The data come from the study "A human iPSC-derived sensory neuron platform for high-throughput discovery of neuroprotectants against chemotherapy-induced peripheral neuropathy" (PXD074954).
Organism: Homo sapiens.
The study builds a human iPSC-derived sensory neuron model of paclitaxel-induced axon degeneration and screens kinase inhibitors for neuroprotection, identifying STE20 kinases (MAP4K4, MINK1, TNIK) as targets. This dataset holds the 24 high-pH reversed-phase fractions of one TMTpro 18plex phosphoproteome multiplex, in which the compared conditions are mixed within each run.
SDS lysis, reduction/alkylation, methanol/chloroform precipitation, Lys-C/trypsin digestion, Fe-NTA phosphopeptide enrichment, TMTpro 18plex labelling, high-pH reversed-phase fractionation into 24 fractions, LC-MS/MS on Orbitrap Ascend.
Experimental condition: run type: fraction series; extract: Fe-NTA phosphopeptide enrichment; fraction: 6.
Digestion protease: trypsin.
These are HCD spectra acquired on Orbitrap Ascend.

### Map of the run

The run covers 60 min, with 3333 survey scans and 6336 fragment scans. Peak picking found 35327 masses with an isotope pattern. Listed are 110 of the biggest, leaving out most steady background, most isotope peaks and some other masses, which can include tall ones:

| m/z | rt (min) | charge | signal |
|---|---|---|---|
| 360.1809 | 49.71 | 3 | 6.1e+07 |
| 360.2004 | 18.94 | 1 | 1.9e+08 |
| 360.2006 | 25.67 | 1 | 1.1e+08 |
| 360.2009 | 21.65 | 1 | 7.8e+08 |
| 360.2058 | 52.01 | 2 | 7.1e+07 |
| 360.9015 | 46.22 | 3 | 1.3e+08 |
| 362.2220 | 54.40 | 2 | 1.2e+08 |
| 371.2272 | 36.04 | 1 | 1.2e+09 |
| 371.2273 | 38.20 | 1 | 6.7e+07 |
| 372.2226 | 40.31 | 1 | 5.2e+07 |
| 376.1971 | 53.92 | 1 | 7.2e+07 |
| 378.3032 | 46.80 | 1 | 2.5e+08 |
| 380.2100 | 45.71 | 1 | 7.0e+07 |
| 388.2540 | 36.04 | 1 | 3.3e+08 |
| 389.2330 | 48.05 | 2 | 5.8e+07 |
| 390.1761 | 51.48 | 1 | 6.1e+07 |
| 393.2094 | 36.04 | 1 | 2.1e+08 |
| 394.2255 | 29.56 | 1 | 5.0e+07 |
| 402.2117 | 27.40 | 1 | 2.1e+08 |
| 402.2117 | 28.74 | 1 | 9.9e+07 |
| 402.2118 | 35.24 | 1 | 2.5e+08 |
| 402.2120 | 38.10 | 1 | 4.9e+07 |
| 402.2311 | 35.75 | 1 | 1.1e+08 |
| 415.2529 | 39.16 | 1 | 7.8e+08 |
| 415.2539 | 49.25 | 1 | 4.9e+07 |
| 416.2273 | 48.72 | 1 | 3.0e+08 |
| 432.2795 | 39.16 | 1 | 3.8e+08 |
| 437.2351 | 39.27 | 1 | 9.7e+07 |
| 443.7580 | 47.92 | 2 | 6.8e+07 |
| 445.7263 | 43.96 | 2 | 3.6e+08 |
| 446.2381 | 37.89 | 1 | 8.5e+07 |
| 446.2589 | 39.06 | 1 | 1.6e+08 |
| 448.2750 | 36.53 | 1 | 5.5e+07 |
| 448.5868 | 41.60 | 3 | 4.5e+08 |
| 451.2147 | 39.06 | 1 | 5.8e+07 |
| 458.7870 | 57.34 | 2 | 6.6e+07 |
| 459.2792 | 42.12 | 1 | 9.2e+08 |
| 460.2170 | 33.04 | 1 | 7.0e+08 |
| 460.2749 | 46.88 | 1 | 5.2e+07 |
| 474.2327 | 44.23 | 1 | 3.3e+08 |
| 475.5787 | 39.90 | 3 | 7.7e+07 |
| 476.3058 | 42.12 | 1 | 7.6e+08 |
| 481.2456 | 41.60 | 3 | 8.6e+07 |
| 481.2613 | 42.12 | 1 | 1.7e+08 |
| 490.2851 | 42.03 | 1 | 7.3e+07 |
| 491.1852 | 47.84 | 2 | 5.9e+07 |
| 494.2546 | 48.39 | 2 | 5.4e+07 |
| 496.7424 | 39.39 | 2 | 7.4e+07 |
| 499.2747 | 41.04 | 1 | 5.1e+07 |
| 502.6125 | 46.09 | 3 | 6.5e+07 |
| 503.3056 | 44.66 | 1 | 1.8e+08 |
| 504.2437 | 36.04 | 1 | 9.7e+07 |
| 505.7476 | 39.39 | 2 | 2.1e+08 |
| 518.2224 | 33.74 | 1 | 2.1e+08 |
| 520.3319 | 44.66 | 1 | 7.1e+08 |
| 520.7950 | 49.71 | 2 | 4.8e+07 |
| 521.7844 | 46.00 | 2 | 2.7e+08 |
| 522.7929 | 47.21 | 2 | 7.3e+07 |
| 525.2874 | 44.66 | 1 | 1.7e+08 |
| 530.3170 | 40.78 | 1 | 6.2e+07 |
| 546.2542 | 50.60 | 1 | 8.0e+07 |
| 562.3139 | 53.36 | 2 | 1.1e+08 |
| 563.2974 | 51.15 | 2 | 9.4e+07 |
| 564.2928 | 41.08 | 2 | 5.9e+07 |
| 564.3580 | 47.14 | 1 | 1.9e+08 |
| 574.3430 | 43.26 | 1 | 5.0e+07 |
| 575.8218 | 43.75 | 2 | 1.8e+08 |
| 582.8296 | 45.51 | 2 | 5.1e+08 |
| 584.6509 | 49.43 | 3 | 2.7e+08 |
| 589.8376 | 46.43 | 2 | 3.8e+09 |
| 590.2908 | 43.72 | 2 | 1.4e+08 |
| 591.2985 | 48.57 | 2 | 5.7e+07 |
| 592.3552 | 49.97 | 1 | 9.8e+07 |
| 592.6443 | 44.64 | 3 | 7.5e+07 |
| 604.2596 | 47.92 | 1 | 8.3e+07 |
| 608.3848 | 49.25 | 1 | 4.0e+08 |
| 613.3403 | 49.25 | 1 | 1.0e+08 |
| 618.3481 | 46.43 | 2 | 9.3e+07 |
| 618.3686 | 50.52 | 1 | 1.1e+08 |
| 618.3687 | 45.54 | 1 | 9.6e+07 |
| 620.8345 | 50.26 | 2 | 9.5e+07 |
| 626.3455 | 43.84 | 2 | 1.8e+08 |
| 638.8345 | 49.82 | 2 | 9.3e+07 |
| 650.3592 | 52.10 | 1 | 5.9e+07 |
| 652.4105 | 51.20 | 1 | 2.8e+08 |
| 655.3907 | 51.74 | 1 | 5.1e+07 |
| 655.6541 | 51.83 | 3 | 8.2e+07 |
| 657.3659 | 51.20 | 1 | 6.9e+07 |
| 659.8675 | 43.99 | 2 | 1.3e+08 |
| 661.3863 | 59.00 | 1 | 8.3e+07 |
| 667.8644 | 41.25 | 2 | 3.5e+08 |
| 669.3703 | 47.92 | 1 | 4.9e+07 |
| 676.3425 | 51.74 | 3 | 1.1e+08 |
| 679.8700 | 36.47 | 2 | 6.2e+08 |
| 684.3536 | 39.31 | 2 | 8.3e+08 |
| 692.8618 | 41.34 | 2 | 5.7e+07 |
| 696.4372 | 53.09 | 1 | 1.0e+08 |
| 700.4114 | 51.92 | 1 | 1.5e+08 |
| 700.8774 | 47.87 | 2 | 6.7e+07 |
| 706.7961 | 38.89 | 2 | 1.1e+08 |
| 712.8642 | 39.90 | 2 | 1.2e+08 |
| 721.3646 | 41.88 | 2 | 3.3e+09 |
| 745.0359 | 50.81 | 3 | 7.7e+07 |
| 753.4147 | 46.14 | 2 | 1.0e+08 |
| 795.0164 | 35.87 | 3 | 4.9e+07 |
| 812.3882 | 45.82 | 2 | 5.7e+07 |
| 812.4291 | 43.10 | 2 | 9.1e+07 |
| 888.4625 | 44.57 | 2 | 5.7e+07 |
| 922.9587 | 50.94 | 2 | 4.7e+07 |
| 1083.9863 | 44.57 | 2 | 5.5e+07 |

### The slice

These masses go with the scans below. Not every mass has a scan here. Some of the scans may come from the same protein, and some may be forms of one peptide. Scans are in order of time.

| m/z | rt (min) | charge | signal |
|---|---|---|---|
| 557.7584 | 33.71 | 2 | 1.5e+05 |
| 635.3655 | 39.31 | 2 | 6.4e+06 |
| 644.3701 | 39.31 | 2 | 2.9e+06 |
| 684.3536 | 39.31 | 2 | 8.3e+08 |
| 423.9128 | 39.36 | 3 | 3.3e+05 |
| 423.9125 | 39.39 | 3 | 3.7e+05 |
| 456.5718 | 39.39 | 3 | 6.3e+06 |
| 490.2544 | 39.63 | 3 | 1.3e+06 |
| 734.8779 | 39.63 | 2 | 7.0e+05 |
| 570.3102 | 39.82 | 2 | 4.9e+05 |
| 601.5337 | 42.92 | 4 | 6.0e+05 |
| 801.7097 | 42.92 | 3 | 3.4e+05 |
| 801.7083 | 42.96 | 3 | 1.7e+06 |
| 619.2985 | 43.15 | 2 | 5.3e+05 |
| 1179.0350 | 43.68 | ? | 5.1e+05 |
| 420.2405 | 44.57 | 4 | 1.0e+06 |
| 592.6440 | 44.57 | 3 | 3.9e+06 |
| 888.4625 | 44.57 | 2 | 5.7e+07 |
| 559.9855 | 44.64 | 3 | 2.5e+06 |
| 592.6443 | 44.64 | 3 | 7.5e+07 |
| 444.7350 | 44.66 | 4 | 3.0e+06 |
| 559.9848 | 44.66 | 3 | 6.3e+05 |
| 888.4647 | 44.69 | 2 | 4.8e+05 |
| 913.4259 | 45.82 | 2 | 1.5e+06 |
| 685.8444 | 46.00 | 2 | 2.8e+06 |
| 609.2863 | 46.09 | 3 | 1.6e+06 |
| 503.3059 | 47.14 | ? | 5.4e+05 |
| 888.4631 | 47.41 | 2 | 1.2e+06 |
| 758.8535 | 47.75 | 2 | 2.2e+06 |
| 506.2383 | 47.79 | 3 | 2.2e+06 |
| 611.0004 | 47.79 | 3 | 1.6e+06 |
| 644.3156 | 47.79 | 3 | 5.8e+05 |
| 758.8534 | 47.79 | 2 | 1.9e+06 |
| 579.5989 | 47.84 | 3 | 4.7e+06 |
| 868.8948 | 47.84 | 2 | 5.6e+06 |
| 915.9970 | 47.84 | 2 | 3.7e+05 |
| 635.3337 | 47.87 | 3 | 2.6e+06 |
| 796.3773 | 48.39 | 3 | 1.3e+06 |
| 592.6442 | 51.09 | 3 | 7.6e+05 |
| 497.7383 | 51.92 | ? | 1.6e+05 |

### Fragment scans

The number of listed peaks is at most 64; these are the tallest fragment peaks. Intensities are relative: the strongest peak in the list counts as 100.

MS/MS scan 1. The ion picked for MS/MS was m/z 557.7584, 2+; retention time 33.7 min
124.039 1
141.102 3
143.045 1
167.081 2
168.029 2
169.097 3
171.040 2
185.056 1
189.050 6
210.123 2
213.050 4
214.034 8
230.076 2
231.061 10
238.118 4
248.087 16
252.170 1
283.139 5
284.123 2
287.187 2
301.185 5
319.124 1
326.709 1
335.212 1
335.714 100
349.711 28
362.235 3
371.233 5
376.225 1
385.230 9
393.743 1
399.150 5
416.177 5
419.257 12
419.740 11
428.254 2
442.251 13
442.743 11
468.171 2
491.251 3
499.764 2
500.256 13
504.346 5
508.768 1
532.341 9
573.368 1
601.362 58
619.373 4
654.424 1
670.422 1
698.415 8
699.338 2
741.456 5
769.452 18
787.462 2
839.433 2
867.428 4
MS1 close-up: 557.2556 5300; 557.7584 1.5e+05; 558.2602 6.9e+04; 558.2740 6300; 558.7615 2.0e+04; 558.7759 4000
Sequences that fit:
1) (+304.21)-GGLS(+79.97)PAND (99%)
From: Glycylpeptide N-tetradecanoyltransferase 1 (NMT1, P30419)
Annotated peaks:
| m/z | ion |
|---|---|
| 230.076 | y2-H2O+ |
| 231.061 | y2-NH3+ |
| 248.087 | y2+ |
| 283.139 | int PAN |
| 319.124 | y3+ |
| 362.235 | b1+ |
| 399.150 | y4-NH3+ |
| 416.177 | y4+ |
| 419.257 | b2+ |
| 504.346 | a3+ |
| 508.768 | precursor-H3PO4++ |
| 532.341 | b3+ |
| 601.362 | b4-H3PO4+ |
| 698.415 | b5-H3PO4+ |
| 699.338 | b4+ |
| 769.452 | b6-H3PO4+ |
| 839.433 | a6+ |
| 867.428 | b6+ |

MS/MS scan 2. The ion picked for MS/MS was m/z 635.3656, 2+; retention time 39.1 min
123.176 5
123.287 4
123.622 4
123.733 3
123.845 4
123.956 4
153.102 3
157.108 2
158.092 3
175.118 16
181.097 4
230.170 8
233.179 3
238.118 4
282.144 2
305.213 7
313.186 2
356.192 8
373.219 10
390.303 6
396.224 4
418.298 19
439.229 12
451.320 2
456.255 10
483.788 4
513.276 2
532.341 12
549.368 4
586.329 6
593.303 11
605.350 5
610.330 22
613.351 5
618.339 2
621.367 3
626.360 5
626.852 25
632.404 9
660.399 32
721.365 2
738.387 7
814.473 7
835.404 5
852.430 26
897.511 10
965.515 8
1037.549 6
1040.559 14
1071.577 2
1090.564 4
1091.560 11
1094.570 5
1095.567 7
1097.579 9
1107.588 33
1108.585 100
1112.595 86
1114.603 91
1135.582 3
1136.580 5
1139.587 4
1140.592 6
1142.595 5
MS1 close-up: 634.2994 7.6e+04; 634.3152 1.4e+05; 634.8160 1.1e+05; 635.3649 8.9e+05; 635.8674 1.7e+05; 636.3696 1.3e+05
Sequences that fit:
1) (+304.21)-LNQPGT(-18.01)PTR (90%)
From: Dual specificity mitogen-activated protein kinase kinase 2 (MAP2K2, P36507)
Annotated peaks:
| m/z | ion |
|---|---|
| 157.108 | y1-H2O+ |
| 158.092 | y1-NH3+ |
| 175.118 | y1+ |
| 238.118 | int PGT(-18.01) |
| 282.144 | int T(-18.01)PT |
| 305.213 | cleaved tag |
| 356.192 | y3-NH3+ |
| 373.219 | y3+ |
| 390.303 | a1+ |
| 418.298 | b1+ |
| 439.229 | y4-NH3+ |
| 456.255 | y4+ |
| 513.276 | y5+ |
| 532.341 | b2+ |
| 593.303 | y6-NH3+ |
| 610.330 | y6+ |
| 626.360 | precursor-H2O++ |
| 626.852 | precursor-NH3++ |
| 632.404 | a3+ |
| 660.399 | b3+ |
| 721.365 | y7-NH3+ |
| 738.387 | y7+ |
| 814.473 | b5+ |
| 835.404 | y8-NH3+ |
| 852.430 | y8+ |
| 897.511 | b6+ |

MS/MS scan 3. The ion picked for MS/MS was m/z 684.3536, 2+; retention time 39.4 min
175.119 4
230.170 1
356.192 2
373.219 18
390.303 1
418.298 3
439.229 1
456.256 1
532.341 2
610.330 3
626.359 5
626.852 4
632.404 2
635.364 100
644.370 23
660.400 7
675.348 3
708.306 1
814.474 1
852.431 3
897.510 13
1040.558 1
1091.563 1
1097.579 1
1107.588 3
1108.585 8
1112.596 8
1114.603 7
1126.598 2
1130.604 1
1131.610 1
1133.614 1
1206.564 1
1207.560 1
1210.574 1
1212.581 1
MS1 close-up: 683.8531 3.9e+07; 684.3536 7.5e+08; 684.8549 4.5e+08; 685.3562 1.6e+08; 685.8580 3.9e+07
Relative to scan 2, the neutral mass is about 97.98 Da heavier. Shared peaks include that scan's b1+, b2+, b3+, b5+, y1+ and y3+. Shifted by that mass: that scan's y6+ to 708.306.
Sequences that fit:
1) (+304.21)-LNQPGT(+79.97)PTR (99%)
From: Dual specificity mitogen-activated protein kinase kinase 2 (MAP2K2, P36507)
Annotated peaks:
| m/z | ion |
|---|---|
| 175.119 | y1+ |
| 356.192 | y3-NH3+ |
| 373.219 | y3+ |
| 390.303 | a1+ |
| 418.298 | b1+ |
| 456.256 | y4-H3PO4+ |
| 532.341 | b2+ |
| 610.330 | y6-H3PO4+ |
| 632.404 | a3+ |
| 635.364 | precursor-H3PO4++ |
| 660.400 | b3+ |
| 675.348 | precursor-H2O++ |
| 708.306 | y6+ |
| 814.474 | b5+ |
| 852.431 | y8-H3PO4+ |
| 897.510 | b6-H3PO4+ |

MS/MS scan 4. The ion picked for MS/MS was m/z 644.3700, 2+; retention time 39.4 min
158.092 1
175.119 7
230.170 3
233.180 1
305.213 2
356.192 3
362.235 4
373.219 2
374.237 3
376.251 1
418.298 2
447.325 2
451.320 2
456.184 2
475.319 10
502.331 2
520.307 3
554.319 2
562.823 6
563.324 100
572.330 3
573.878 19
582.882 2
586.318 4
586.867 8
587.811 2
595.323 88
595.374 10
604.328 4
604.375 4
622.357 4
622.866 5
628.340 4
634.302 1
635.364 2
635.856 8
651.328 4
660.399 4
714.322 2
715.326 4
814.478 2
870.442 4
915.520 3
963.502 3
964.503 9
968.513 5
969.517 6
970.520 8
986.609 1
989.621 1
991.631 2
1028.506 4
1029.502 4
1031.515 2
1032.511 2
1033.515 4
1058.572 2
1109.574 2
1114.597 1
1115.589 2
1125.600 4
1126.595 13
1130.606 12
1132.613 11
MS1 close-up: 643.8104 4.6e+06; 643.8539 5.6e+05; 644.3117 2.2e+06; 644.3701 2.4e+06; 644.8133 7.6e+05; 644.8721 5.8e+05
Compared with scan 2, this peptide measures about 18.01 Da heavier. Shared peaks include that scan's b1+, b3+, b5+, y1+ and y3+. Shifted by that mass: that scan's b6+ to 915.520, y6+ to 628.340, y8+ to 870.442.
Sequences that fit:
1) (+304.21)-LNQPGTPTR (90%)
From: Dual specificity mitogen-activated protein kinase kinase 2 (MAP2K2, P36507)
Annotated peaks:
| m/z | ion |
|---|---|
| 158.092 | y1-NH3+ |
| 175.119 | y1+ |
| 305.213 | cleaved tag |
| 356.192 | y3-NH3+ |
| 373.219 | y3+ |
| 418.298 | b1+ |
| 628.340 | y6+ |
| 635.364 | precursor-H2O++ |
| 635.856 | precursor-NH3++ |
| 660.399 | b3+ |
| 814.478 | b5+ |
| 870.442 | y8+ |
| 915.520 | b6+ |

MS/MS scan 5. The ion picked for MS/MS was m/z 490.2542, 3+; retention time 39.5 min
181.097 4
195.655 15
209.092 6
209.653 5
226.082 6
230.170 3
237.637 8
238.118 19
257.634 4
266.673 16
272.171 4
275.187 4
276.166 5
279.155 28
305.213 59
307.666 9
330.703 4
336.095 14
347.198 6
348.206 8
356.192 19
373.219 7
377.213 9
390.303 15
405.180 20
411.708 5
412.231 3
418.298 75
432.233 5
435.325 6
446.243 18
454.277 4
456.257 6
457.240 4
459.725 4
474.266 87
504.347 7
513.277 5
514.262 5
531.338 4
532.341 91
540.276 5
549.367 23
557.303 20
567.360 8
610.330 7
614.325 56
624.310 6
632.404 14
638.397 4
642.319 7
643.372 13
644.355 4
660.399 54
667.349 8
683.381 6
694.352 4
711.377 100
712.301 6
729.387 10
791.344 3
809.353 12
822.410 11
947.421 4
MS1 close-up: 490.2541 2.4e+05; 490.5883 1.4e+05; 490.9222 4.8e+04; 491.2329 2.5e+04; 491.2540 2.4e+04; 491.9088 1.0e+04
Relative to scan 3, the neutral mass is about 101.05 Da heavier. Recurring here: scan 3's b1+, b2+ and b3+. Moved by the same mass: that scan's y1+ to 276.166 (y2+ here), y3+ to 474.266 (y4+ here), y6+ to 809.353 (y7+ here).
Sequences that fit:
1) (+304.21)-LNQPGT(+79.97)PTRT (99%)
From: Dual specificity mitogen-activated protein kinase kinase 2 (MAP2K2, P36507)
Annotated peaks:
| m/z | ion |
|---|---|
| 237.637 | y4++ |
| 276.166 | y2+ |
| 279.155 | y5-H3PO4++ |
| 305.213 | cleaved tag |
| 307.666 | y6-H3PO4++ |
| 336.095 | int PGT(+79.97) |
| 356.192 | y7-H3PO4++ |
| 377.213 | y3+ |
| 390.303 | a1+ |
| 405.180 | y7++ |
| 418.298 | b1+ |
| 456.257 | y4-H2O+ |
| 457.240 | y4-NH3+ |
| 474.266 | y4+ |
| 504.347 | a2+ |
| 532.341 | b2+ |
| 557.303 | y5-H3PO4+ |
| 614.325 | y6-H3PO4+ |
| 632.404 | a3+ |
| 643.372 | b3-NH3+ |
| 660.399 | b3+ |
| 711.377 | y7-H3PO4+ |
| 712.301 | y6+ |
| 791.344 | y7-H2O+ |
| 809.353 | y7+ |

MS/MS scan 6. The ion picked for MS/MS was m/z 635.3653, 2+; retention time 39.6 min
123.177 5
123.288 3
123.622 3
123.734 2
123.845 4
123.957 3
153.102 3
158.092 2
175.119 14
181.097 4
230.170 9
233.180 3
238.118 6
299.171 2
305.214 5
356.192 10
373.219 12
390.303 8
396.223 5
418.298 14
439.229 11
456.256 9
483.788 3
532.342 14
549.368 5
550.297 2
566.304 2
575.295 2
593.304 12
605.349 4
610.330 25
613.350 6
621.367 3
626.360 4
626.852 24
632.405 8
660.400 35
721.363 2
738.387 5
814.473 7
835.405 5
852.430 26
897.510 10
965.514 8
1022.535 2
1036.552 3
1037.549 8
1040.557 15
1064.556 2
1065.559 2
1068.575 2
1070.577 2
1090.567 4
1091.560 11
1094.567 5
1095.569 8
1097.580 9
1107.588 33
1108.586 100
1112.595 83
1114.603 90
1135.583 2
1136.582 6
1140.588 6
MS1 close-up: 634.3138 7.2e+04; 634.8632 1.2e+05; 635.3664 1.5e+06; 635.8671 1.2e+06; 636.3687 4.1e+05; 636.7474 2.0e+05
The same precursor as scan 2. The peaks in common include scan 2's b5+, b6+, y1+, y3+, y4+, y6+, y7+ and y8+.
Sequences that fit:
1) (+304.21)-LNQPGT(-18.01)PTR (90%)
From: Dual specificity mitogen-activated protein kinase kinase 2 (MAP2K2, P36507)
Annotated peaks:
| m/z | ion |
|---|---|
| 158.092 | y1-NH3+ |
| 175.119 | y1+ |
| 238.118 | int PGT(-18.01) |
| 305.214 | cleaved tag |
| 356.192 | y3-NH3+ |
| 373.219 | y3+ |
| 390.303 | a1+ |
| 418.298 | b1+ |
| 439.229 | y4-NH3+ |
| 456.256 | y4+ |
| 532.342 | b2+ |
| 593.304 | y6-NH3+ |
| 610.330 | y6+ |
| 626.360 | precursor-H2O++ |
| 626.852 | precursor-NH3++ |
| 632.405 | a3+ |
| 660.400 | b3+ |
| 721.363 | y7-NH3+ |
| 738.387 | y7+ |
| 814.473 | b5+ |
| 835.405 | y8-NH3+ |
| 852.430 | y8+ |
| 897.510 | b6+ |

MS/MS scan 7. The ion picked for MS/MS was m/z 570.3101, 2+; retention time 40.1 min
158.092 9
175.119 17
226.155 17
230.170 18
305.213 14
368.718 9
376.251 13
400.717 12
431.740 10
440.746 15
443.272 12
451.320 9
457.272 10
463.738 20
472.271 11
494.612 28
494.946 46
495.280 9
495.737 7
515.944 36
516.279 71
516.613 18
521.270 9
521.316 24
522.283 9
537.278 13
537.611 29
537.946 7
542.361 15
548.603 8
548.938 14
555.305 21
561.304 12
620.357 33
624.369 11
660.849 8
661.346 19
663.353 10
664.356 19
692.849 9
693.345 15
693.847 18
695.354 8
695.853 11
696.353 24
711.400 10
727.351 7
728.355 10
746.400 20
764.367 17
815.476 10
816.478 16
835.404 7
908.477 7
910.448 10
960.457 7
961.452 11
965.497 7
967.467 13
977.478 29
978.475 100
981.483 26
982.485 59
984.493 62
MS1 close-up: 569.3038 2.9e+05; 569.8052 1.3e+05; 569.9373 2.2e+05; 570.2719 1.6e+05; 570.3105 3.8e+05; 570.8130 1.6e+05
Sequences that fit:
1) (+304.21)-ATFSGS(-18.01)AGR (35%)
From: Insulin receptor substrate 2 (IRS2, Q9Y4H2), if the peptide is right
Annotated peaks:
| m/z | ion |
|---|---|
| 158.092 | y1-NH3+ |
| 175.119 | y1+ |
| 305.213 | cleaved tag |
| 376.251 | b1+ |
| 561.304 | precursor-H2O++ |
| 624.369 | b3+ |
| 711.400 | b4+ |
| 764.367 | y8+ |
| 908.477 | b7+ |
| 965.497 | b8+ |

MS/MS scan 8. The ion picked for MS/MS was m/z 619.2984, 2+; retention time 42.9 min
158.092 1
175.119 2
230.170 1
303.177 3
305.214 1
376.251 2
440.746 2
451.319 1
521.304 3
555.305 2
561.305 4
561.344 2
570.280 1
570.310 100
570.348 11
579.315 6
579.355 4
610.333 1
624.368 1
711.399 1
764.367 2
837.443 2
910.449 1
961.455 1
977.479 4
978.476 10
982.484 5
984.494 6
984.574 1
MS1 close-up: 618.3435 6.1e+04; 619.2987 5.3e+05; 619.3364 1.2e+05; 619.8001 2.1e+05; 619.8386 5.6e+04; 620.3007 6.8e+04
Sequences that fit:
1) (+304.21)-ATFSGS(+79.97)AGR (95%)
From: Insulin receptor substrate 2 (IRS2, Q9Y4H2)
Annotated peaks:
| m/z | ion |
|---|---|
| 158.092 | y1-NH3+ |
| 175.119 | y1+ |
| 303.177 | y3+ |
| 305.214 | cleaved tag |
| 376.251 | b1+ |
| 570.310 | precursor-H3PO4++ |
| 624.368 | b3+ |
| 711.399 | b4+ |
| 764.367 | y8-H3PO4+ |
| 837.443 | b6-H3PO4+ |

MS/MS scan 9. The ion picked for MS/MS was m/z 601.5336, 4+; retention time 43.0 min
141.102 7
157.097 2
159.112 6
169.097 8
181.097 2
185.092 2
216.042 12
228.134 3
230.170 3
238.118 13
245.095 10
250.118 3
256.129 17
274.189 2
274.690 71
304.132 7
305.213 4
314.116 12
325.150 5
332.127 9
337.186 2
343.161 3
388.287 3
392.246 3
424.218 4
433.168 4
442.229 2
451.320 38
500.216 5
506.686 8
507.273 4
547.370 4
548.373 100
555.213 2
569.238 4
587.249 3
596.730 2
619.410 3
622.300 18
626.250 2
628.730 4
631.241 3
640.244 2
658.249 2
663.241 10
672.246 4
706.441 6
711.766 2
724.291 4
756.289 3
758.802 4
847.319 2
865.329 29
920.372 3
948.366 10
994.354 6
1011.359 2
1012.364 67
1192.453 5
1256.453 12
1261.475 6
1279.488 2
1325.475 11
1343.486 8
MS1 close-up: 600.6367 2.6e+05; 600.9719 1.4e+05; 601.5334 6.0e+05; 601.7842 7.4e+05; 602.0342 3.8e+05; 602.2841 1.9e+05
Sequences that fit:
1) (+304.21)-SDDY(+79.97)M(+15.99)PM(+15.99)SPASVSAPK(+304.21) (99%)
From: Insulin receptor substrate 2 (IRS2, Q9Y4H2)
Annotated peaks:
| m/z | ion |
|---|---|
| 141.102 | int PA-CO |
| 157.097 | int SP-CO |
| 169.097 | int PA |
| 185.092 | int SP |
| 216.042 | Imm-Y(ph) |
| 238.118 | int SPA-H2O |
| 245.095 | int M(+15.99)P |
| 256.129 | int SPA |
| 274.690 | y2++ |
| 305.213 | cleaved tag |
| 314.116 | int PM(+15.99)S-H2O |
| 332.127 | int PM(+15.99)S |
| 343.161 | int SPAS |
| 392.246 | b1+ |
| 442.229 | int PASVS |
| 451.320 | y1+ |
| 500.216 | int PM(+15.99)SPA |
| 507.273 | b2+ |
| 548.373 | y2+ |
| 587.249 | int PM(+15.99)SPAS |
| 619.410 | y3+ |
| 622.300 | b3+ |
| 706.441 | y4+ |
| 847.319 | b4-H2O+ |
| 865.329 | b4+ |
| 948.366 | b5-CH4SO+ |
| 994.354 | b5-H2O+ |
| 1012.364 | b5+ |
| 1192.453 | b7-CH4SO+ |
| 1256.453 | b7+ |
| 1279.488 | b8-CH4SO+ |
| 1325.475 | b8-H2O+ |
| 1343.486 | b8+ |

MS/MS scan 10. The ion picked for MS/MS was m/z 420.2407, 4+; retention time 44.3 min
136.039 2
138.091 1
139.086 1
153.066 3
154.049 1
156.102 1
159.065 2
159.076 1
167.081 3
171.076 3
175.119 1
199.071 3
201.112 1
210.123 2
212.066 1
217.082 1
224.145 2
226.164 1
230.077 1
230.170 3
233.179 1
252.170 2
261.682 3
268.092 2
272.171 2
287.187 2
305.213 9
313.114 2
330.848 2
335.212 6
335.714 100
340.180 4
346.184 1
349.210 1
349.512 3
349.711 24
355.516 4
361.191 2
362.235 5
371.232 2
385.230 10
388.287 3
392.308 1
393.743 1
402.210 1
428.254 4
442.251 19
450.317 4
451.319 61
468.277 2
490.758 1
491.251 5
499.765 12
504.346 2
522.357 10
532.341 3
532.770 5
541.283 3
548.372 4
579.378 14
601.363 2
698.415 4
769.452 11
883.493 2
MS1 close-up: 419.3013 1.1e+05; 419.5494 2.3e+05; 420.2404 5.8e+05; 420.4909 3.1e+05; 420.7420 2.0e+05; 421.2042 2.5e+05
Sequences that fit:
1) (+304.21)-GGLS(-18.01)PANDTGAK(+304.21) (85%)
From: Glycylpeptide N-tetradecanoyltransferase 1 (NMT1, P30419)
Annotated peaks:
| m/z | ion |
|---|---|
| 226.164 | y1++ |
| 261.682 | y2++ |
| 305.213 | cleaved tag |
| 362.235 | b1+ |
| 451.319 | y1+ |
| 504.346 | a3+ |
| 522.357 | y2+ |
| 532.341 | b3+ |
| 579.378 | y3+ |
| 601.363 | b4+ |
| 698.415 | b5+ |
| 769.452 | b6+ |
| 883.493 | b7+ |

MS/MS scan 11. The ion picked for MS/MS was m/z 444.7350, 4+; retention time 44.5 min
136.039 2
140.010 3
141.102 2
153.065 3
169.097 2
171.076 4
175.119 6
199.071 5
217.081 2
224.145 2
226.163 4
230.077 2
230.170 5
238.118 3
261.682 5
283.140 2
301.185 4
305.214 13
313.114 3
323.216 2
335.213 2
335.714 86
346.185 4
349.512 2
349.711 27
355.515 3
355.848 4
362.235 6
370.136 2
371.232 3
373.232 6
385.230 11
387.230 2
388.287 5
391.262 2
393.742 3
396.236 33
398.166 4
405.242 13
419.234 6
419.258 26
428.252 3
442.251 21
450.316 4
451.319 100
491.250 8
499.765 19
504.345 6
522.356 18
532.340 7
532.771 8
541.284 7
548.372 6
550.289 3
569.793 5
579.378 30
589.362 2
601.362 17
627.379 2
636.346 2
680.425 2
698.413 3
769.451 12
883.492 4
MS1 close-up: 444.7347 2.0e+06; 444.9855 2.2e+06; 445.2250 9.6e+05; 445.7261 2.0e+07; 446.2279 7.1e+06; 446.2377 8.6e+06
Against scan 1, this peptide measures about 661.41 Da heavier. Recurring here: that scan's b1+, b2+ and b3+.
Sequences that fit:
1) (+304.21)-GGLS(+79.97)PANDTGAK(+304.21) (99%)
From: Glycylpeptide N-tetradecanoyltransferase 1 (NMT1, P30419)
Annotated peaks:
| m/z | ion |
|---|---|
| 226.163 | y1++ |
| 261.682 | y2++ |
| 283.140 | int PAN |
| 305.214 | cleaved tag |
| 362.235 | b1+ |
| 391.262 | a2+ |
| 398.166 | int PAND |
| 419.258 | b2+ |
| 451.319 | y1+ |
| 504.345 | a3+ |
| 522.356 | y2+ |
| 532.340 | b3+ |
| 579.378 | y3+ |
| 601.362 | b4-H3PO4+ |
| 680.425 | y4+ |
| 698.413 | b5-H3PO4+ |
| 769.451 | b6-H3PO4+ |
| 883.492 | b7-H3PO4+ |

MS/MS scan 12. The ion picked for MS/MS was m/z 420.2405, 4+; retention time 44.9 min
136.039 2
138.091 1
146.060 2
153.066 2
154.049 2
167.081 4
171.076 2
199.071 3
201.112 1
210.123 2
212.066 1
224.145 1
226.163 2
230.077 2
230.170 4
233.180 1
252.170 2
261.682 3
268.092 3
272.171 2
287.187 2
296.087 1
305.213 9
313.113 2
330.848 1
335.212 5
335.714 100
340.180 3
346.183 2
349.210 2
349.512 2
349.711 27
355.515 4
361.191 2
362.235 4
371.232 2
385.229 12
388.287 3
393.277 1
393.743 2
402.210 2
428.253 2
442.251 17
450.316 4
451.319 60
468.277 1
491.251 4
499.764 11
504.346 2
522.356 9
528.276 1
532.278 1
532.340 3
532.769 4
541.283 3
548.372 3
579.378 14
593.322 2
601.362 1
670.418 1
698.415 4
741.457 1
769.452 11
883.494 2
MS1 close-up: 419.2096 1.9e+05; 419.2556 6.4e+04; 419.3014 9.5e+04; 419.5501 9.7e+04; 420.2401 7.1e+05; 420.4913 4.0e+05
The same precursor as scan 10. Recurring here: that scan's b5+, b6+, b7+, y1+, y1++, y2+, y2++ and y3+.
Sequences that fit:
1) (+304.21)-GGLS(-18.01)PANDTGAK(+304.21) (85%)
From: Glycylpeptide N-tetradecanoyltransferase 1 (NMT1, P30419)
Annotated peaks:
| m/z | ion |
|---|---|
| 226.163 | y1++ |
| 261.682 | y2++ |
| 305.213 | cleaved tag |
| 362.235 | b1+ |
| 451.319 | y1+ |
| 504.346 | a3+ |
| 522.356 | y2+ |
| 532.340 | b3+ |
| 579.378 | y3+ |
| 601.362 | b4+ |
| 670.418 | a5+ |
| 698.415 | b5+ |
| 741.457 | a6+ |
| 769.452 | b6+ |
| 883.494 | b7+ |

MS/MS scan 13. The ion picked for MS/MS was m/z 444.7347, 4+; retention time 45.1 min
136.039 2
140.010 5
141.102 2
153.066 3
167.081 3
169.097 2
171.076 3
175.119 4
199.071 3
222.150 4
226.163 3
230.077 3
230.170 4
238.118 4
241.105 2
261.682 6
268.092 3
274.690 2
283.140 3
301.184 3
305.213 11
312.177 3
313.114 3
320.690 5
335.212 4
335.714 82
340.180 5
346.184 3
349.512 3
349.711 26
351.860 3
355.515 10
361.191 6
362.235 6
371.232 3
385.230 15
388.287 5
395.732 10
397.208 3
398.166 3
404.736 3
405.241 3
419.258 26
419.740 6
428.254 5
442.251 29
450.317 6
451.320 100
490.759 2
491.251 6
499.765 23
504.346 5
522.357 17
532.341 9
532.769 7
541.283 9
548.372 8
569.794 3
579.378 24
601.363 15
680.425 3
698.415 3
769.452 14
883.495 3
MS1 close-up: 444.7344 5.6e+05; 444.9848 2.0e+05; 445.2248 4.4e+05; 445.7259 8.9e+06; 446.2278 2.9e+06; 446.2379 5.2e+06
The same precursor as scan 11. Shared peaks include that scan's b2+, b3+, y1+, y1++, y2+, y2++, y3+ and y4+.
Sequences that fit:
1) (+304.21)-GGLS(+79.97)PANDTGAK(+304.21) (99%)
From: Glycylpeptide N-tetradecanoyltransferase 1 (NMT1, P30419)
Annotated peaks:
| m/z | ion |
|---|---|
| 226.163 | y1++ |
| 261.682 | y2++ |
| 283.140 | int PAN |
| 305.213 | cleaved tag |
| 362.235 | b1+ |
| 398.166 | int PAND |
| 419.258 | b2+ |
| 451.320 | y1+ |
| 504.346 | a3+ |
| 522.357 | y2+ |
| 532.341 | b3+ |
| 579.378 | y3+ |
| 601.363 | b4-H3PO4+ |
| 680.425 | y4+ |
| 698.415 | b5-H3PO4+ |
| 769.452 | b6-H3PO4+ |
| 883.495 | b7-H3PO4+ |

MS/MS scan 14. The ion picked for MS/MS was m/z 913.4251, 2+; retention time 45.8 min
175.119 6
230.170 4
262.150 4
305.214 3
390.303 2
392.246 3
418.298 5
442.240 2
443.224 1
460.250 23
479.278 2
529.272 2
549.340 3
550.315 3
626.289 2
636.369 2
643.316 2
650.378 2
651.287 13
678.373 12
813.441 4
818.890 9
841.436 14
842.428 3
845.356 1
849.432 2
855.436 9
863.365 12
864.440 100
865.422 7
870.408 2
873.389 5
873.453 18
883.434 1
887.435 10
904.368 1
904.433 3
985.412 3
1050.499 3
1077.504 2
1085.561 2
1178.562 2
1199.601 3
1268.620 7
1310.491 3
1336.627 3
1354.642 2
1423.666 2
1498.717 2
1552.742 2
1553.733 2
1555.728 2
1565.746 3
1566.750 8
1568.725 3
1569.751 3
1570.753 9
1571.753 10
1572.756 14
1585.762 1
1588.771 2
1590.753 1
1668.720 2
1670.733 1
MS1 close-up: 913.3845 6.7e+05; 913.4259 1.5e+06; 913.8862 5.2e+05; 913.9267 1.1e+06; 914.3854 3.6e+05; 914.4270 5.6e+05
Sequences that fit:
1) (+304.21)-SSAQYPFNS(+79.97)PTSR (99%)
From: Transcription factor RFX4 (RFX4, Q33E94)
Annotated peaks:
| m/z | ion |
|---|---|
| 175.119 | y1+ |
| 262.150 | y2+ |
| 305.214 | cleaved tag |
| 392.246 | b1+ |
| 442.240 | y4-H2O+ |
| 443.224 | y4-NH3+ |
| 460.250 | y4+ |
| 479.278 | b2+ |
| 529.272 | y5-H3PO4+ |
| 550.315 | b3+ |
| 643.316 | y6-H3PO4+ |
| 650.378 | a4+ |
| 678.373 | b4+ |
| 813.441 | a5+ |
| 841.436 | b5+ |
| 864.440 | precursor-H3PO4++ |
| 887.435 | y8-H3PO4+ |
| 985.412 | y8+ |
| 1050.499 | y9-H3PO4+ |
| 1085.561 | b7+ |
| 1178.562 | y10-H3PO4+ |
| 1199.601 | b8+ |
| 1268.620 | b9-H3PO4+ |
| 1336.627 | y12-H3PO4+ |

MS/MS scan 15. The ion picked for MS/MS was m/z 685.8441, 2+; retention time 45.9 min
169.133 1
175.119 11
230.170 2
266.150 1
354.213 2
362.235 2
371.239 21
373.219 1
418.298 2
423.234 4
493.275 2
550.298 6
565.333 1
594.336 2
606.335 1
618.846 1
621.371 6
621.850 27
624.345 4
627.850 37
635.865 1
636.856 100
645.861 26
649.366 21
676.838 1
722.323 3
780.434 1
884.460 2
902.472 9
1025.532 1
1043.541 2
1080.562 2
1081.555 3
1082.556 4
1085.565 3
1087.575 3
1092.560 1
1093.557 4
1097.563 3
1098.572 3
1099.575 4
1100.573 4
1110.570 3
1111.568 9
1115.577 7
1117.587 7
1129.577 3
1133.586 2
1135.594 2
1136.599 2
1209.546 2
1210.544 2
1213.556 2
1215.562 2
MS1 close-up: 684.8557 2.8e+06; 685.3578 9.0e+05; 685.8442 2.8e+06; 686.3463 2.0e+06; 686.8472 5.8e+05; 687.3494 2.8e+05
Sequences that fit:
1) (+304.21)-GMGVPSS(+79.97)PVR (90%)
2) (+304.21)-GMGVPS(+79.97)SPVR (10%)
From: Tau-tubulin kinase 1 (TTBK1, Q5TCY1)
Annotated peaks, taking the likeliest candidate:
| m/z | ion |
|---|---|
| 175.119 | y1+ |
| 354.213 | y3-NH3+ |
| 362.235 | b1+ |
| 371.239 | y3+ |
| 493.275 | b2+ |
| 550.298 | b3+ |
| 621.371 | a4+ |
| 624.345 | y6-H3PO4+ |
| 636.856 | precursor-H3PO4++ |
| 649.366 | b4+ |
| 676.838 | precursor-H2O++ |
| 722.323 | y6+ |
| 780.434 | y8-H3PO4+ |
| 902.472 | b7-H3PO4+ |

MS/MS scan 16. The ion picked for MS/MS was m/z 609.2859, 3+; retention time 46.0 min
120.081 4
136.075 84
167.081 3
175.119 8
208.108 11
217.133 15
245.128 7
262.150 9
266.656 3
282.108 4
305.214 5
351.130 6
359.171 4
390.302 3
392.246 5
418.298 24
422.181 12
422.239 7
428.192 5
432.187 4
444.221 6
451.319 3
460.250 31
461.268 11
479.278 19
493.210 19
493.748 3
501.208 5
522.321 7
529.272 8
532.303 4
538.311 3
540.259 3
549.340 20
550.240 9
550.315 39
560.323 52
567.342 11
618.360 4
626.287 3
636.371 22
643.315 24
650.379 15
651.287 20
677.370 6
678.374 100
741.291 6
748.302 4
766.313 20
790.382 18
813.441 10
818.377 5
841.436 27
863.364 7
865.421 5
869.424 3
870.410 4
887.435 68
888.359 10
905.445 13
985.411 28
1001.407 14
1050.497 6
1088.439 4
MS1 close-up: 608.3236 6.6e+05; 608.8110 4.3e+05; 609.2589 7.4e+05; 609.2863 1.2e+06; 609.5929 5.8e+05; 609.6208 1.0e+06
Same neutral mass as scan 14, at another charge and at about the same time. The peaks in common include that scan's b2+, b3+, b4+, b5+, y1+, y2+, y4+ and y8+.
Sequences that fit:
1) (+304.21)-SSAQYPFNS(+79.97)PTSR (99%)
From: Transcription factor RFX4 (RFX4, Q33E94)
Annotated peaks:
| m/z | ion |
|---|---|
| 120.081 | Imm-F |
| 136.075 | Imm-Y |
| 175.119 | y1+ |
| 217.133 | int PF-CO |
| 245.128 | int PF |
| 262.150 | y2+ |
| 305.214 | cleaved tag |
| 359.171 | int PFN |
| 392.246 | b1+ |
| 444.221 | y8-H3PO4++ |
| 460.250 | y4+ |
| 461.268 | b2-H2O+ |
| 479.278 | b2+ |
| 493.210 | y8++ |
| 522.321 | a3+ |
| 529.272 | y5-H3PO4+ |
| 532.303 | b3-H2O+ |
| 550.315 | b3+ |
| 643.315 | y6-H3PO4+ |
| 650.379 | a4+ |
| 678.374 | b4+ |
| 741.291 | y6+ |
| 790.382 | y7-H3PO4+ |
| 813.441 | a5+ |
| 841.436 | b5+ |
| 887.435 | y8-H3PO4+ |
| 888.359 | y7+ |
| 985.411 | y8+ |
| 1050.497 | y9-H3PO4+ |

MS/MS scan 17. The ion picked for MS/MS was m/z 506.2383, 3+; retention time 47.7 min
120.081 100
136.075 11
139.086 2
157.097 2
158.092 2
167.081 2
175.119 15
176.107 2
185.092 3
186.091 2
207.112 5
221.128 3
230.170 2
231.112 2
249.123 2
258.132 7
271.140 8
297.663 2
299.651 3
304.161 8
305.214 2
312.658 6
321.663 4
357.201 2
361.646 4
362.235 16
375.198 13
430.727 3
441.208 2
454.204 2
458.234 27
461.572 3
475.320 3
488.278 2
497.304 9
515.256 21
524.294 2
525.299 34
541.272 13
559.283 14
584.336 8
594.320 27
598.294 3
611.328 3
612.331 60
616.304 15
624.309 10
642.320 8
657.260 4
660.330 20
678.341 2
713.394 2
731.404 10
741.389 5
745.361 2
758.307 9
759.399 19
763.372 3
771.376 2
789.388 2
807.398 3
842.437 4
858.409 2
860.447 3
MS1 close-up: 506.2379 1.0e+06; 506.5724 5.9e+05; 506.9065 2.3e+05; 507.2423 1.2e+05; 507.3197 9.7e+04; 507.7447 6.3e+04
Sequences that fit:
1) (+304.21)-GYSFTTT(+79.97)AER (95%)
From: Actin, cytoplasmic 2 (ACTG1, P63261) (or a close relative)
Annotated peaks:
| m/z | ion |
|---|---|
| 120.081 | Imm-F |
| 136.075 | Imm-Y |
| 158.092 | y1-NH3+ |
| 175.119 | y1+ |
| 221.128 | int FT-CO |
| 231.112 | int FT-H2O |
| 249.123 | int FT |
| 304.161 | y2+ |
| 305.214 | cleaved tag |
| 362.235 | b1+ |
| 375.198 | y3+ |
| 458.234 | y4-H3PO4+ |
| 497.304 | a2+ |
| 525.299 | b2+ |
| 559.283 | y5-H3PO4+ |
| 584.336 | a3+ |
| 594.320 | b3-H2O+ |
| 612.331 | b3+ |
| 657.260 | y5+ |
| 660.330 | y6-H3PO4+ |
| 731.404 | a4+ |
| 741.389 | b4-H2O+ |
| 758.307 | y6+ |
| 759.399 | b4+ |
| 807.398 | y7-H3PO4+ |
| 842.437 | b5-H2O+ |
| 860.447 | b5+ |

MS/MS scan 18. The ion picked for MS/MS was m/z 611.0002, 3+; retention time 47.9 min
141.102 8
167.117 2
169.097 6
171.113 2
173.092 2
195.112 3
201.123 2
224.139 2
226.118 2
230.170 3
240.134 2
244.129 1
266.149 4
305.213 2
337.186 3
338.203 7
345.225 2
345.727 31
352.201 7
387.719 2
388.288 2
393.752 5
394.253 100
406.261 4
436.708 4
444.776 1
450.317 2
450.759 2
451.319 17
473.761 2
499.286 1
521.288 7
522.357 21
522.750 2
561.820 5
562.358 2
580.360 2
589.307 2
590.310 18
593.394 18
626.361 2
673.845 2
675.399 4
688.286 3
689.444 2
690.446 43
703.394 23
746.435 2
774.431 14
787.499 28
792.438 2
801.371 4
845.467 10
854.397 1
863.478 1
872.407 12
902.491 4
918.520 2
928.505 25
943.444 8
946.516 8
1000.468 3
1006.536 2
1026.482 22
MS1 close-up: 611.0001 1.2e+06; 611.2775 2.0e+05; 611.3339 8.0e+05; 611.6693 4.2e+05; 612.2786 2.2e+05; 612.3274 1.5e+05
Sequences that fit:
1) (+304.21)-TDS(+79.97)LAATPPAAK(+304.21) (99%)
From: Insulin receptor substrate 2 (IRS2, Q9Y4H2)
Annotated peaks:
| m/z | ion |
|---|---|
| 141.102 | int PA-CO |
| 167.117 | int PP-CO |
| 169.097 | int PA |
| 173.092 | int AT |
| 195.112 | int PP |
| 226.118 | int AAT-H2O |
| 240.134 | int PAA |
| 244.129 | int AAT |
| 266.149 | int PPA |
| 305.213 | cleaved tag |
| 337.186 | int PPAA |
| 345.727 | y4++ |
| 394.253 | y5++ |
| 406.261 | b1+ |
| 444.776 | y6++ |
| 451.319 | y1+ |
| 521.288 | b2+ |
| 522.357 | y2+ |
| 590.310 | b3-H3PO4+ |
| 593.394 | y3+ |
| 688.286 | b3+ |
| 690.446 | y4+ |
| 703.394 | b4-H3PO4+ |
| 774.431 | b5-H3PO4+ |
| 787.499 | y5+ |
| 801.371 | b4+ |
| 845.467 | b6-H3PO4+ |
| 854.397 | b5-H2O+ |
| 872.407 | b5+ |
| 943.444 | b6+ |
| 946.516 | b7-H3PO4+ |
| 1026.482 | b7-H2O+ |

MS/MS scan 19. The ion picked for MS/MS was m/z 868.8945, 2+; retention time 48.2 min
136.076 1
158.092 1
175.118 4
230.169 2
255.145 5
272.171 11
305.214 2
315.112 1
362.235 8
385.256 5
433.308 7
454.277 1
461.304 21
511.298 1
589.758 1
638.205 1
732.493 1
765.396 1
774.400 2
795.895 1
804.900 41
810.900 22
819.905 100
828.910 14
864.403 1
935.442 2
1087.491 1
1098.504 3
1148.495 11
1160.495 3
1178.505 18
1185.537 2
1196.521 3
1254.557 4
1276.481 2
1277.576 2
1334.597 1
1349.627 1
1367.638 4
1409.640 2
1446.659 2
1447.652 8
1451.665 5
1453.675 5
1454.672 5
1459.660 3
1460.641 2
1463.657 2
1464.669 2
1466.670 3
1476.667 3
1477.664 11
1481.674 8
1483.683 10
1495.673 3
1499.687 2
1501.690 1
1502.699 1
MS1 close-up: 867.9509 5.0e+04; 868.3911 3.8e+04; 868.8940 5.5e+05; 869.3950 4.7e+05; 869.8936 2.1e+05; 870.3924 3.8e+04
Sequences that fit:
1) (+304.21)-GVPGC(+57.02)C(+57.02)YSS(+79.97)LPR (98%)
From: Insulin receptor substrate 2 (IRS2, Q9Y4H2)
Annotated peaks:
| m/z | ion |
|---|---|
| 136.076 | Imm-Y |
| 158.092 | y1-NH3+ |
| 175.118 | y1+ |
| 255.145 | y2-NH3+ |
| 272.171 | y2+ |
| 305.214 | cleaved tag |
| 315.112 | int PGC(+57.02) |
| 362.235 | b1+ |
| 385.256 | y3+ |
| 433.308 | a2+ |
| 454.277 | y4-H3PO4+ |
| 461.304 | b2+ |
| 589.758 | y10-H3PO4++ |
| 638.205 | int PGC(+57.02)C(+57.02)Y |
| 819.905 | precursor-H3PO4++ |
| 864.403 | y7-H3PO4+ |
| 935.442 | b6+ |
| 1098.504 | b7+ |
| 1178.505 | y10-H3PO4+ |
| 1185.537 | b8+ |
| 1254.557 | b9-H3PO4+ |
| 1276.481 | y10+ |
| 1277.576 | y11-H3PO4+ |
| 1367.638 | b10-H3PO4+ |

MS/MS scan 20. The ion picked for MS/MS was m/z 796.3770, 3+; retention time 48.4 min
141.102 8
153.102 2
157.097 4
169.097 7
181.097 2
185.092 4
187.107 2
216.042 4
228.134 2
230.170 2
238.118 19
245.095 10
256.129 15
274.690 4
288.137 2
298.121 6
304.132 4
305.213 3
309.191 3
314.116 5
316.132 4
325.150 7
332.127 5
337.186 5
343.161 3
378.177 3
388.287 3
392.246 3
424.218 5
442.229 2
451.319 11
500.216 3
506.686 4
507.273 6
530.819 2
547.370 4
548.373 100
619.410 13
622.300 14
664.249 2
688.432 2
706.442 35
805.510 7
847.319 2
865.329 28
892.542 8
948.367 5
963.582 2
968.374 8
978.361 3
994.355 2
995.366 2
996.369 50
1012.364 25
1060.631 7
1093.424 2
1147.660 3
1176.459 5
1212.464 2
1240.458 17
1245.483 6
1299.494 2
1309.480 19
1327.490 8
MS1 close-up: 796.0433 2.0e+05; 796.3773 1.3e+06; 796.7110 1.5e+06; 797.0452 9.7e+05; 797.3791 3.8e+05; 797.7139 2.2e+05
Compared with scan 9, the neutral mass is about 16.00 Da lighter. Recurring here: scan 9's b2+, b3+, b4+, y1+, y2+, y2++, y3+ and y4+. Shifted by that mass: that scan's b5+ to 996.369, b7+ to 1240.458, b8+ to 1327.490.
Sequences that fit:
1) (+304.21)-SDDY(+79.97)MPM(+15.99)SPASVSAPK(+304.21) (55%)
2) (+304.21)-SDDY(+79.97)M(+15.99)PMSPASVSAPK(+304.21) (40%)
From: Insulin receptor substrate 2 (IRS2, Q9Y4H2)
Annotated peaks, taking the likeliest candidate:
| m/z | ion |
|---|---|
| 141.102 | int PA-CO |
| 157.097 | int SP-CO |
| 169.097 | int PA |
| 185.092 | int SP |
| 187.107 | int SV |
| 216.042 | Imm-Y(ph) |
| 238.118 | int SPA-H2O |
| 245.095 | int PM(+15.99) |
| 256.129 | int SPA |
| 274.690 | y2++ |
| 305.213 | cleaved tag |
| 314.116 | int PM(+15.99)S-H2O |
| 332.127 | int PM(+15.99)S |
| 343.161 | int SPAS |
| 392.246 | b1+ |
| 442.229 | int PASVS |
| 451.319 | y1+ |
| 500.216 | int PM(+15.99)SPA |
| 507.273 | b2+ |
| 530.819 | y8++ |
| 548.373 | y2+ |
| 619.410 | y3+ |
| 622.300 | b3+ |
| 688.432 | y4-H2O+ |
| 706.442 | y4+ |
| 805.510 | y5+ |
| 847.319 | b4-H2O+ |
| 865.329 | b4+ |
| 892.542 | y6+ |
| 963.582 | y7+ |
| 968.374 | a5+ |
| 978.361 | b5-H2O+ |
| 996.369 | b5+ |
| 1060.631 | y8+ |
| 1093.424 | b6+ |
| 1147.660 | y9+ |
| 1176.459 | b7-CH4SO+ |
| 1212.464 | a7+ |
| 1240.458 | b7+ |
| 1299.494 | a8+ |
| 1309.480 | b8-H2O+ |
| 1327.490 | b8+ |

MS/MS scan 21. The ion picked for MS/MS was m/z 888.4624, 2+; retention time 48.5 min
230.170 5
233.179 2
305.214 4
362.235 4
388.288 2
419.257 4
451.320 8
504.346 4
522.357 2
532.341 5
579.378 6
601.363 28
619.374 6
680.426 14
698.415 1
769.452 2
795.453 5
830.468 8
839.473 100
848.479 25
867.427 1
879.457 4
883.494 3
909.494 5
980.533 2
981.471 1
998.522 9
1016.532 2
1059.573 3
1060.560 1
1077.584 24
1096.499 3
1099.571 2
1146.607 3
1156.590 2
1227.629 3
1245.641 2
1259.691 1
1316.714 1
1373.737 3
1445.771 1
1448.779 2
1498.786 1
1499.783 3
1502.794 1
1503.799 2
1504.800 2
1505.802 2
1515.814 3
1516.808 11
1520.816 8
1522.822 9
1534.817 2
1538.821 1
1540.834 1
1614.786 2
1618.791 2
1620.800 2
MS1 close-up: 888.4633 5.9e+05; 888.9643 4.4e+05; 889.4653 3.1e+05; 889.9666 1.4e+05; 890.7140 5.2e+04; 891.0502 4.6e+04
The same neutral mass as scan 13, in a different charge state, but 3 min later. Recurring here: scan 13's b1+, b2+, b3+, y1+, y2+, y3+ and y4+.
Sequences that fit:
1) (+304.21)-GGLS(+79.97)PANDTGAK(+304.21) (99%)
From: Glycylpeptide N-tetradecanoyltransferase 1 (NMT1, P30419)
Annotated peaks:
| m/z | ion |
|---|---|
| 305.214 | cleaved tag |
| 362.235 | b1+ |
| 419.257 | b2+ |
| 451.320 | y1+ |
| 504.346 | a3+ |
| 522.357 | y2+ |
| 532.341 | b3+ |
| 579.378 | y3+ |
| 601.363 | b4-H3PO4+ |
| 680.426 | y4+ |
| 698.415 | b5-H3PO4+ |
| 769.452 | b6-H3PO4+ |
| 795.453 | y5+ |
| 839.473 | precursor-H3PO4++ |
| 867.427 | b6+ |
| 879.457 | precursor-H2O++ |
| 883.494 | b7-H3PO4+ |
| 909.494 | y6+ |
| 980.533 | y7+ |
| 981.471 | b7+ |
| 998.522 | b8-H3PO4+ |
| 1059.573 | y8-H2O+ |
| 1060.560 | y8-NH3+ |
| 1077.584 | y8+ |
| 1096.499 | b8+ |
| 1099.571 | b9-H3PO4+ |
| 1146.607 | y9-H3PO4+ |
| 1156.590 | b10-H3PO4+ |
| 1227.629 | b11-H3PO4+ |
| 1259.691 | y10-H3PO4+ |
| 1316.714 | y11-H3PO4+ |

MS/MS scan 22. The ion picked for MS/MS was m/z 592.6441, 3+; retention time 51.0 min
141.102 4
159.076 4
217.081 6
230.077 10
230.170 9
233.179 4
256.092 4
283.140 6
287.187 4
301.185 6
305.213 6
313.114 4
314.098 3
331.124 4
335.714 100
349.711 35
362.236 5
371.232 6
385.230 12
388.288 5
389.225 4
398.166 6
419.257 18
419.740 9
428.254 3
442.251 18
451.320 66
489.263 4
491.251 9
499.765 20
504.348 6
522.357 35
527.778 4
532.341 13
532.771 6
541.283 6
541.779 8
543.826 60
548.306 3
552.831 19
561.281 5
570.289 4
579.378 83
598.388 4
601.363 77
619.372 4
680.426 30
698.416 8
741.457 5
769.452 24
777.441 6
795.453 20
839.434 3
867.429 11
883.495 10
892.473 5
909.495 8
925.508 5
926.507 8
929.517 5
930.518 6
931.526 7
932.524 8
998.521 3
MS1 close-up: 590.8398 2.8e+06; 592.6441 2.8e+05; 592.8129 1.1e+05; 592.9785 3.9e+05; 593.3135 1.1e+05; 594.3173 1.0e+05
Same neutral mass as scan 21, in a different charge state, but 3 min later. The peaks in common include scan 21's b3+, b6+, y1+, y2+, y3+, y4+, y5+ and y6+.
Sequences that fit:
1) (+304.21)-GGLS(+79.97)PANDTGAK(+304.21) (99%)
From: Glycylpeptide N-tetradecanoyltransferase 1 (NMT1, P30419)
Annotated peaks:
| m/z | ion |
|---|---|
| 159.076 | int TG |
| 217.081 | int DT |
| 230.077 | int ND |
| 283.140 | int PAN |
| 305.213 | cleaved tag |
| 313.114 | int NDT-H2O |
| 331.124 | int NDT |
| 362.236 | b1+ |
| 389.225 | y5-H2O++ |
| 398.166 | int PAND |
| 419.257 | b2+ |
| 451.320 | y1+ |
| 504.348 | a3+ |
| 522.357 | y2+ |
| 532.341 | b3+ |
| 579.378 | y3+ |
| 601.363 | b4-H3PO4+ |
| 680.426 | y4+ |
| 698.416 | b5-H3PO4+ |
| 769.452 | b6-H3PO4+ |
| 777.441 | y5-H2O+ |
| 795.453 | y5+ |
| 839.434 | a6+ |
| 867.429 | b6+ |
| 883.495 | b7-H3PO4+ |
| 892.473 | y6-NH3+ |
| 909.495 | y6+ |
| 998.521 | b8-H3PO4+ |

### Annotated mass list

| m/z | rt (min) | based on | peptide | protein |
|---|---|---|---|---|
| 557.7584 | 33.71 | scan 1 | (+304.21)-GGLS(+79.97)PAND | NMT1 |
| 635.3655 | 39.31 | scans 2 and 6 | (+304.21)-LNQPGT(-18.01)PTR | MAP2K2 |
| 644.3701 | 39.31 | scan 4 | (+304.21)-LNQPGTPTR | MAP2K2 |
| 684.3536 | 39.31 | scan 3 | (+304.21)-LNQPGT(+79.97)PTR | MAP2K2 |
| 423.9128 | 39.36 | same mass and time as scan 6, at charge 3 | (+304.21)-LNQPGT(-18.01)PTR | MAP2K2 |
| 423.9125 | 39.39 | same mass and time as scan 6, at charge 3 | (+304.21)-LNQPGT(-18.01)PTR | MAP2K2 |
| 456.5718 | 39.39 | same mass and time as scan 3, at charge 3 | (+304.21)-LNQPGT(+79.97)PTR | MAP2K2 |
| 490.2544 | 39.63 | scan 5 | (+304.21)-LNQPGT(+79.97)PTRT | MAP2K2 |
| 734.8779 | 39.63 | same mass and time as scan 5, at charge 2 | (+304.21)-LNQPGT(+79.97)PTRT | MAP2K2 |
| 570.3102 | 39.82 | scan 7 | (+304.21)-ATFSGS(-18.01)AGR (only a guess) | IRS2, if the peptide is right |
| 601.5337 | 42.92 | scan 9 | (+304.21)-SDDY(+79.97)M(+15.99)PM(+15.99)SPASVSAPK(+304.21) | IRS2 |
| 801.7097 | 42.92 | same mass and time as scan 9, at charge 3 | (+304.21)-SDDY(+79.97)M(+15.99)PM(+15.99)SPASVSAPK(+304.21) | IRS2 |
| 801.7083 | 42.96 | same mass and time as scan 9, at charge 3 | (+304.21)-SDDY(+79.97)M(+15.99)PM(+15.99)SPASVSAPK(+304.21) | IRS2 |
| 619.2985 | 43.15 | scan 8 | (+304.21)-ATFSGS(+79.97)AGR | IRS2 |
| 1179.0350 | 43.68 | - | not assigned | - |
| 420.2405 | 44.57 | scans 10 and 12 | (+304.21)-GGLS(-18.01)PANDTGAK(+304.21) | NMT1 |
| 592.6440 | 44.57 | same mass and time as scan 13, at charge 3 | (+304.21)-GGLS(+79.97)PANDTGAK(+304.21) | NMT1 |
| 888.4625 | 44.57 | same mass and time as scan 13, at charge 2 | (+304.21)-GGLS(+79.97)PANDTGAK(+304.21) | NMT1 |
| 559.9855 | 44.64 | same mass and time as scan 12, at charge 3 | (+304.21)-GGLS(-18.01)PANDTGAK(+304.21) | NMT1 |
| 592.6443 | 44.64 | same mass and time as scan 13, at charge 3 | (+304.21)-GGLS(+79.97)PANDTGAK(+304.21) | NMT1 |
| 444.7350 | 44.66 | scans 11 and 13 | (+304.21)-GGLS(+79.97)PANDTGAK(+304.21) | NMT1 |
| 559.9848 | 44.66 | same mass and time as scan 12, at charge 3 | (+304.21)-GGLS(-18.01)PANDTGAK(+304.21) | NMT1 |
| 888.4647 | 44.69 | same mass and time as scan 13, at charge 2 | (+304.21)-GGLS(+79.97)PANDTGAK(+304.21) | NMT1 |
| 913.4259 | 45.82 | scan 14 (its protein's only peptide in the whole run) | (+304.21)-SSAQYPFNS(+79.97)PTSR | RFX4 (rests on one peptide) |
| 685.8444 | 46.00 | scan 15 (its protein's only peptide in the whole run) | (+304.21)-GMGVPSS(+79.97)PVR (site uncertain) | TTBK1 (rests on one peptide) |
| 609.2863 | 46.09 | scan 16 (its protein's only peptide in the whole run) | (+304.21)-SSAQYPFNS(+79.97)PTSR | RFX4 (rests on one peptide) |
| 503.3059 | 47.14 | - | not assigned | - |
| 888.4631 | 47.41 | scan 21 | (+304.21)-GGLS(+79.97)PANDTGAK(+304.21) | NMT1 |
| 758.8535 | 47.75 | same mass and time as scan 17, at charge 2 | (+304.21)-GYSFTTT(+79.97)AER | ACTG1 (or a close relative) |
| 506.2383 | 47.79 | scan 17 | (+304.21)-GYSFTTT(+79.97)AER | ACTG1 (or a close relative) |
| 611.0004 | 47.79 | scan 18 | (+304.21)-TDS(+79.97)LAATPPAAK(+304.21) | IRS2 |
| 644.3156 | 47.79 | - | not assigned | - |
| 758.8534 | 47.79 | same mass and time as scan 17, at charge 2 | (+304.21)-GYSFTTT(+79.97)AER | ACTG1 (or a close relative) |
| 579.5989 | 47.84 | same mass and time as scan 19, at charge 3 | (+304.21)-GVPGC(+57.02)C(+57.02)YSS(+79.97)LPR | IRS2 |
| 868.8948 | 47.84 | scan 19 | (+304.21)-GVPGC(+57.02)C(+57.02)YSS(+79.97)LPR | IRS2 |
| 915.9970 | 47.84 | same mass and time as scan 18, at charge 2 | (+304.21)-TDS(+79.97)LAATPPAAK(+304.21) | IRS2 |
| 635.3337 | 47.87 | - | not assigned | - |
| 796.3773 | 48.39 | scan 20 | (+304.21)-SDDY(+79.97)MPM(+15.99)SPASVSAPK(+304.21) (site uncertain) | IRS2 |
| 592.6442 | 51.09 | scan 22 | (+304.21)-GGLS(+79.97)PANDTGAK(+304.21) | NMT1 |
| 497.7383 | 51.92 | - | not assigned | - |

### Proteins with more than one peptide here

- Scans 1, 10, 11, 12, 13, 21 and 22: 2 peptides of Glycylpeptide N-tetradecanoyltransferase 1 (NMT1, P30419). These scans cover residues 44-55 of its 496 residues.
- Scans 2, 3, 4, 5 and 6: 2 peptides of Dual specificity mitogen-activated protein kinase kinase 2 (MAP2K2, P36507). These scans cover residues 389-398 of its 400 residues.
- Scans 8, 9, 18, 19 and 20: 4 peptides of Insulin receptor substrate 2 (IRS2, Q9Y4H2). These scans cover residues 344-355, 603-611, 672-687 and 797-808 of its 1338 residues. Scan 7 may belong here too.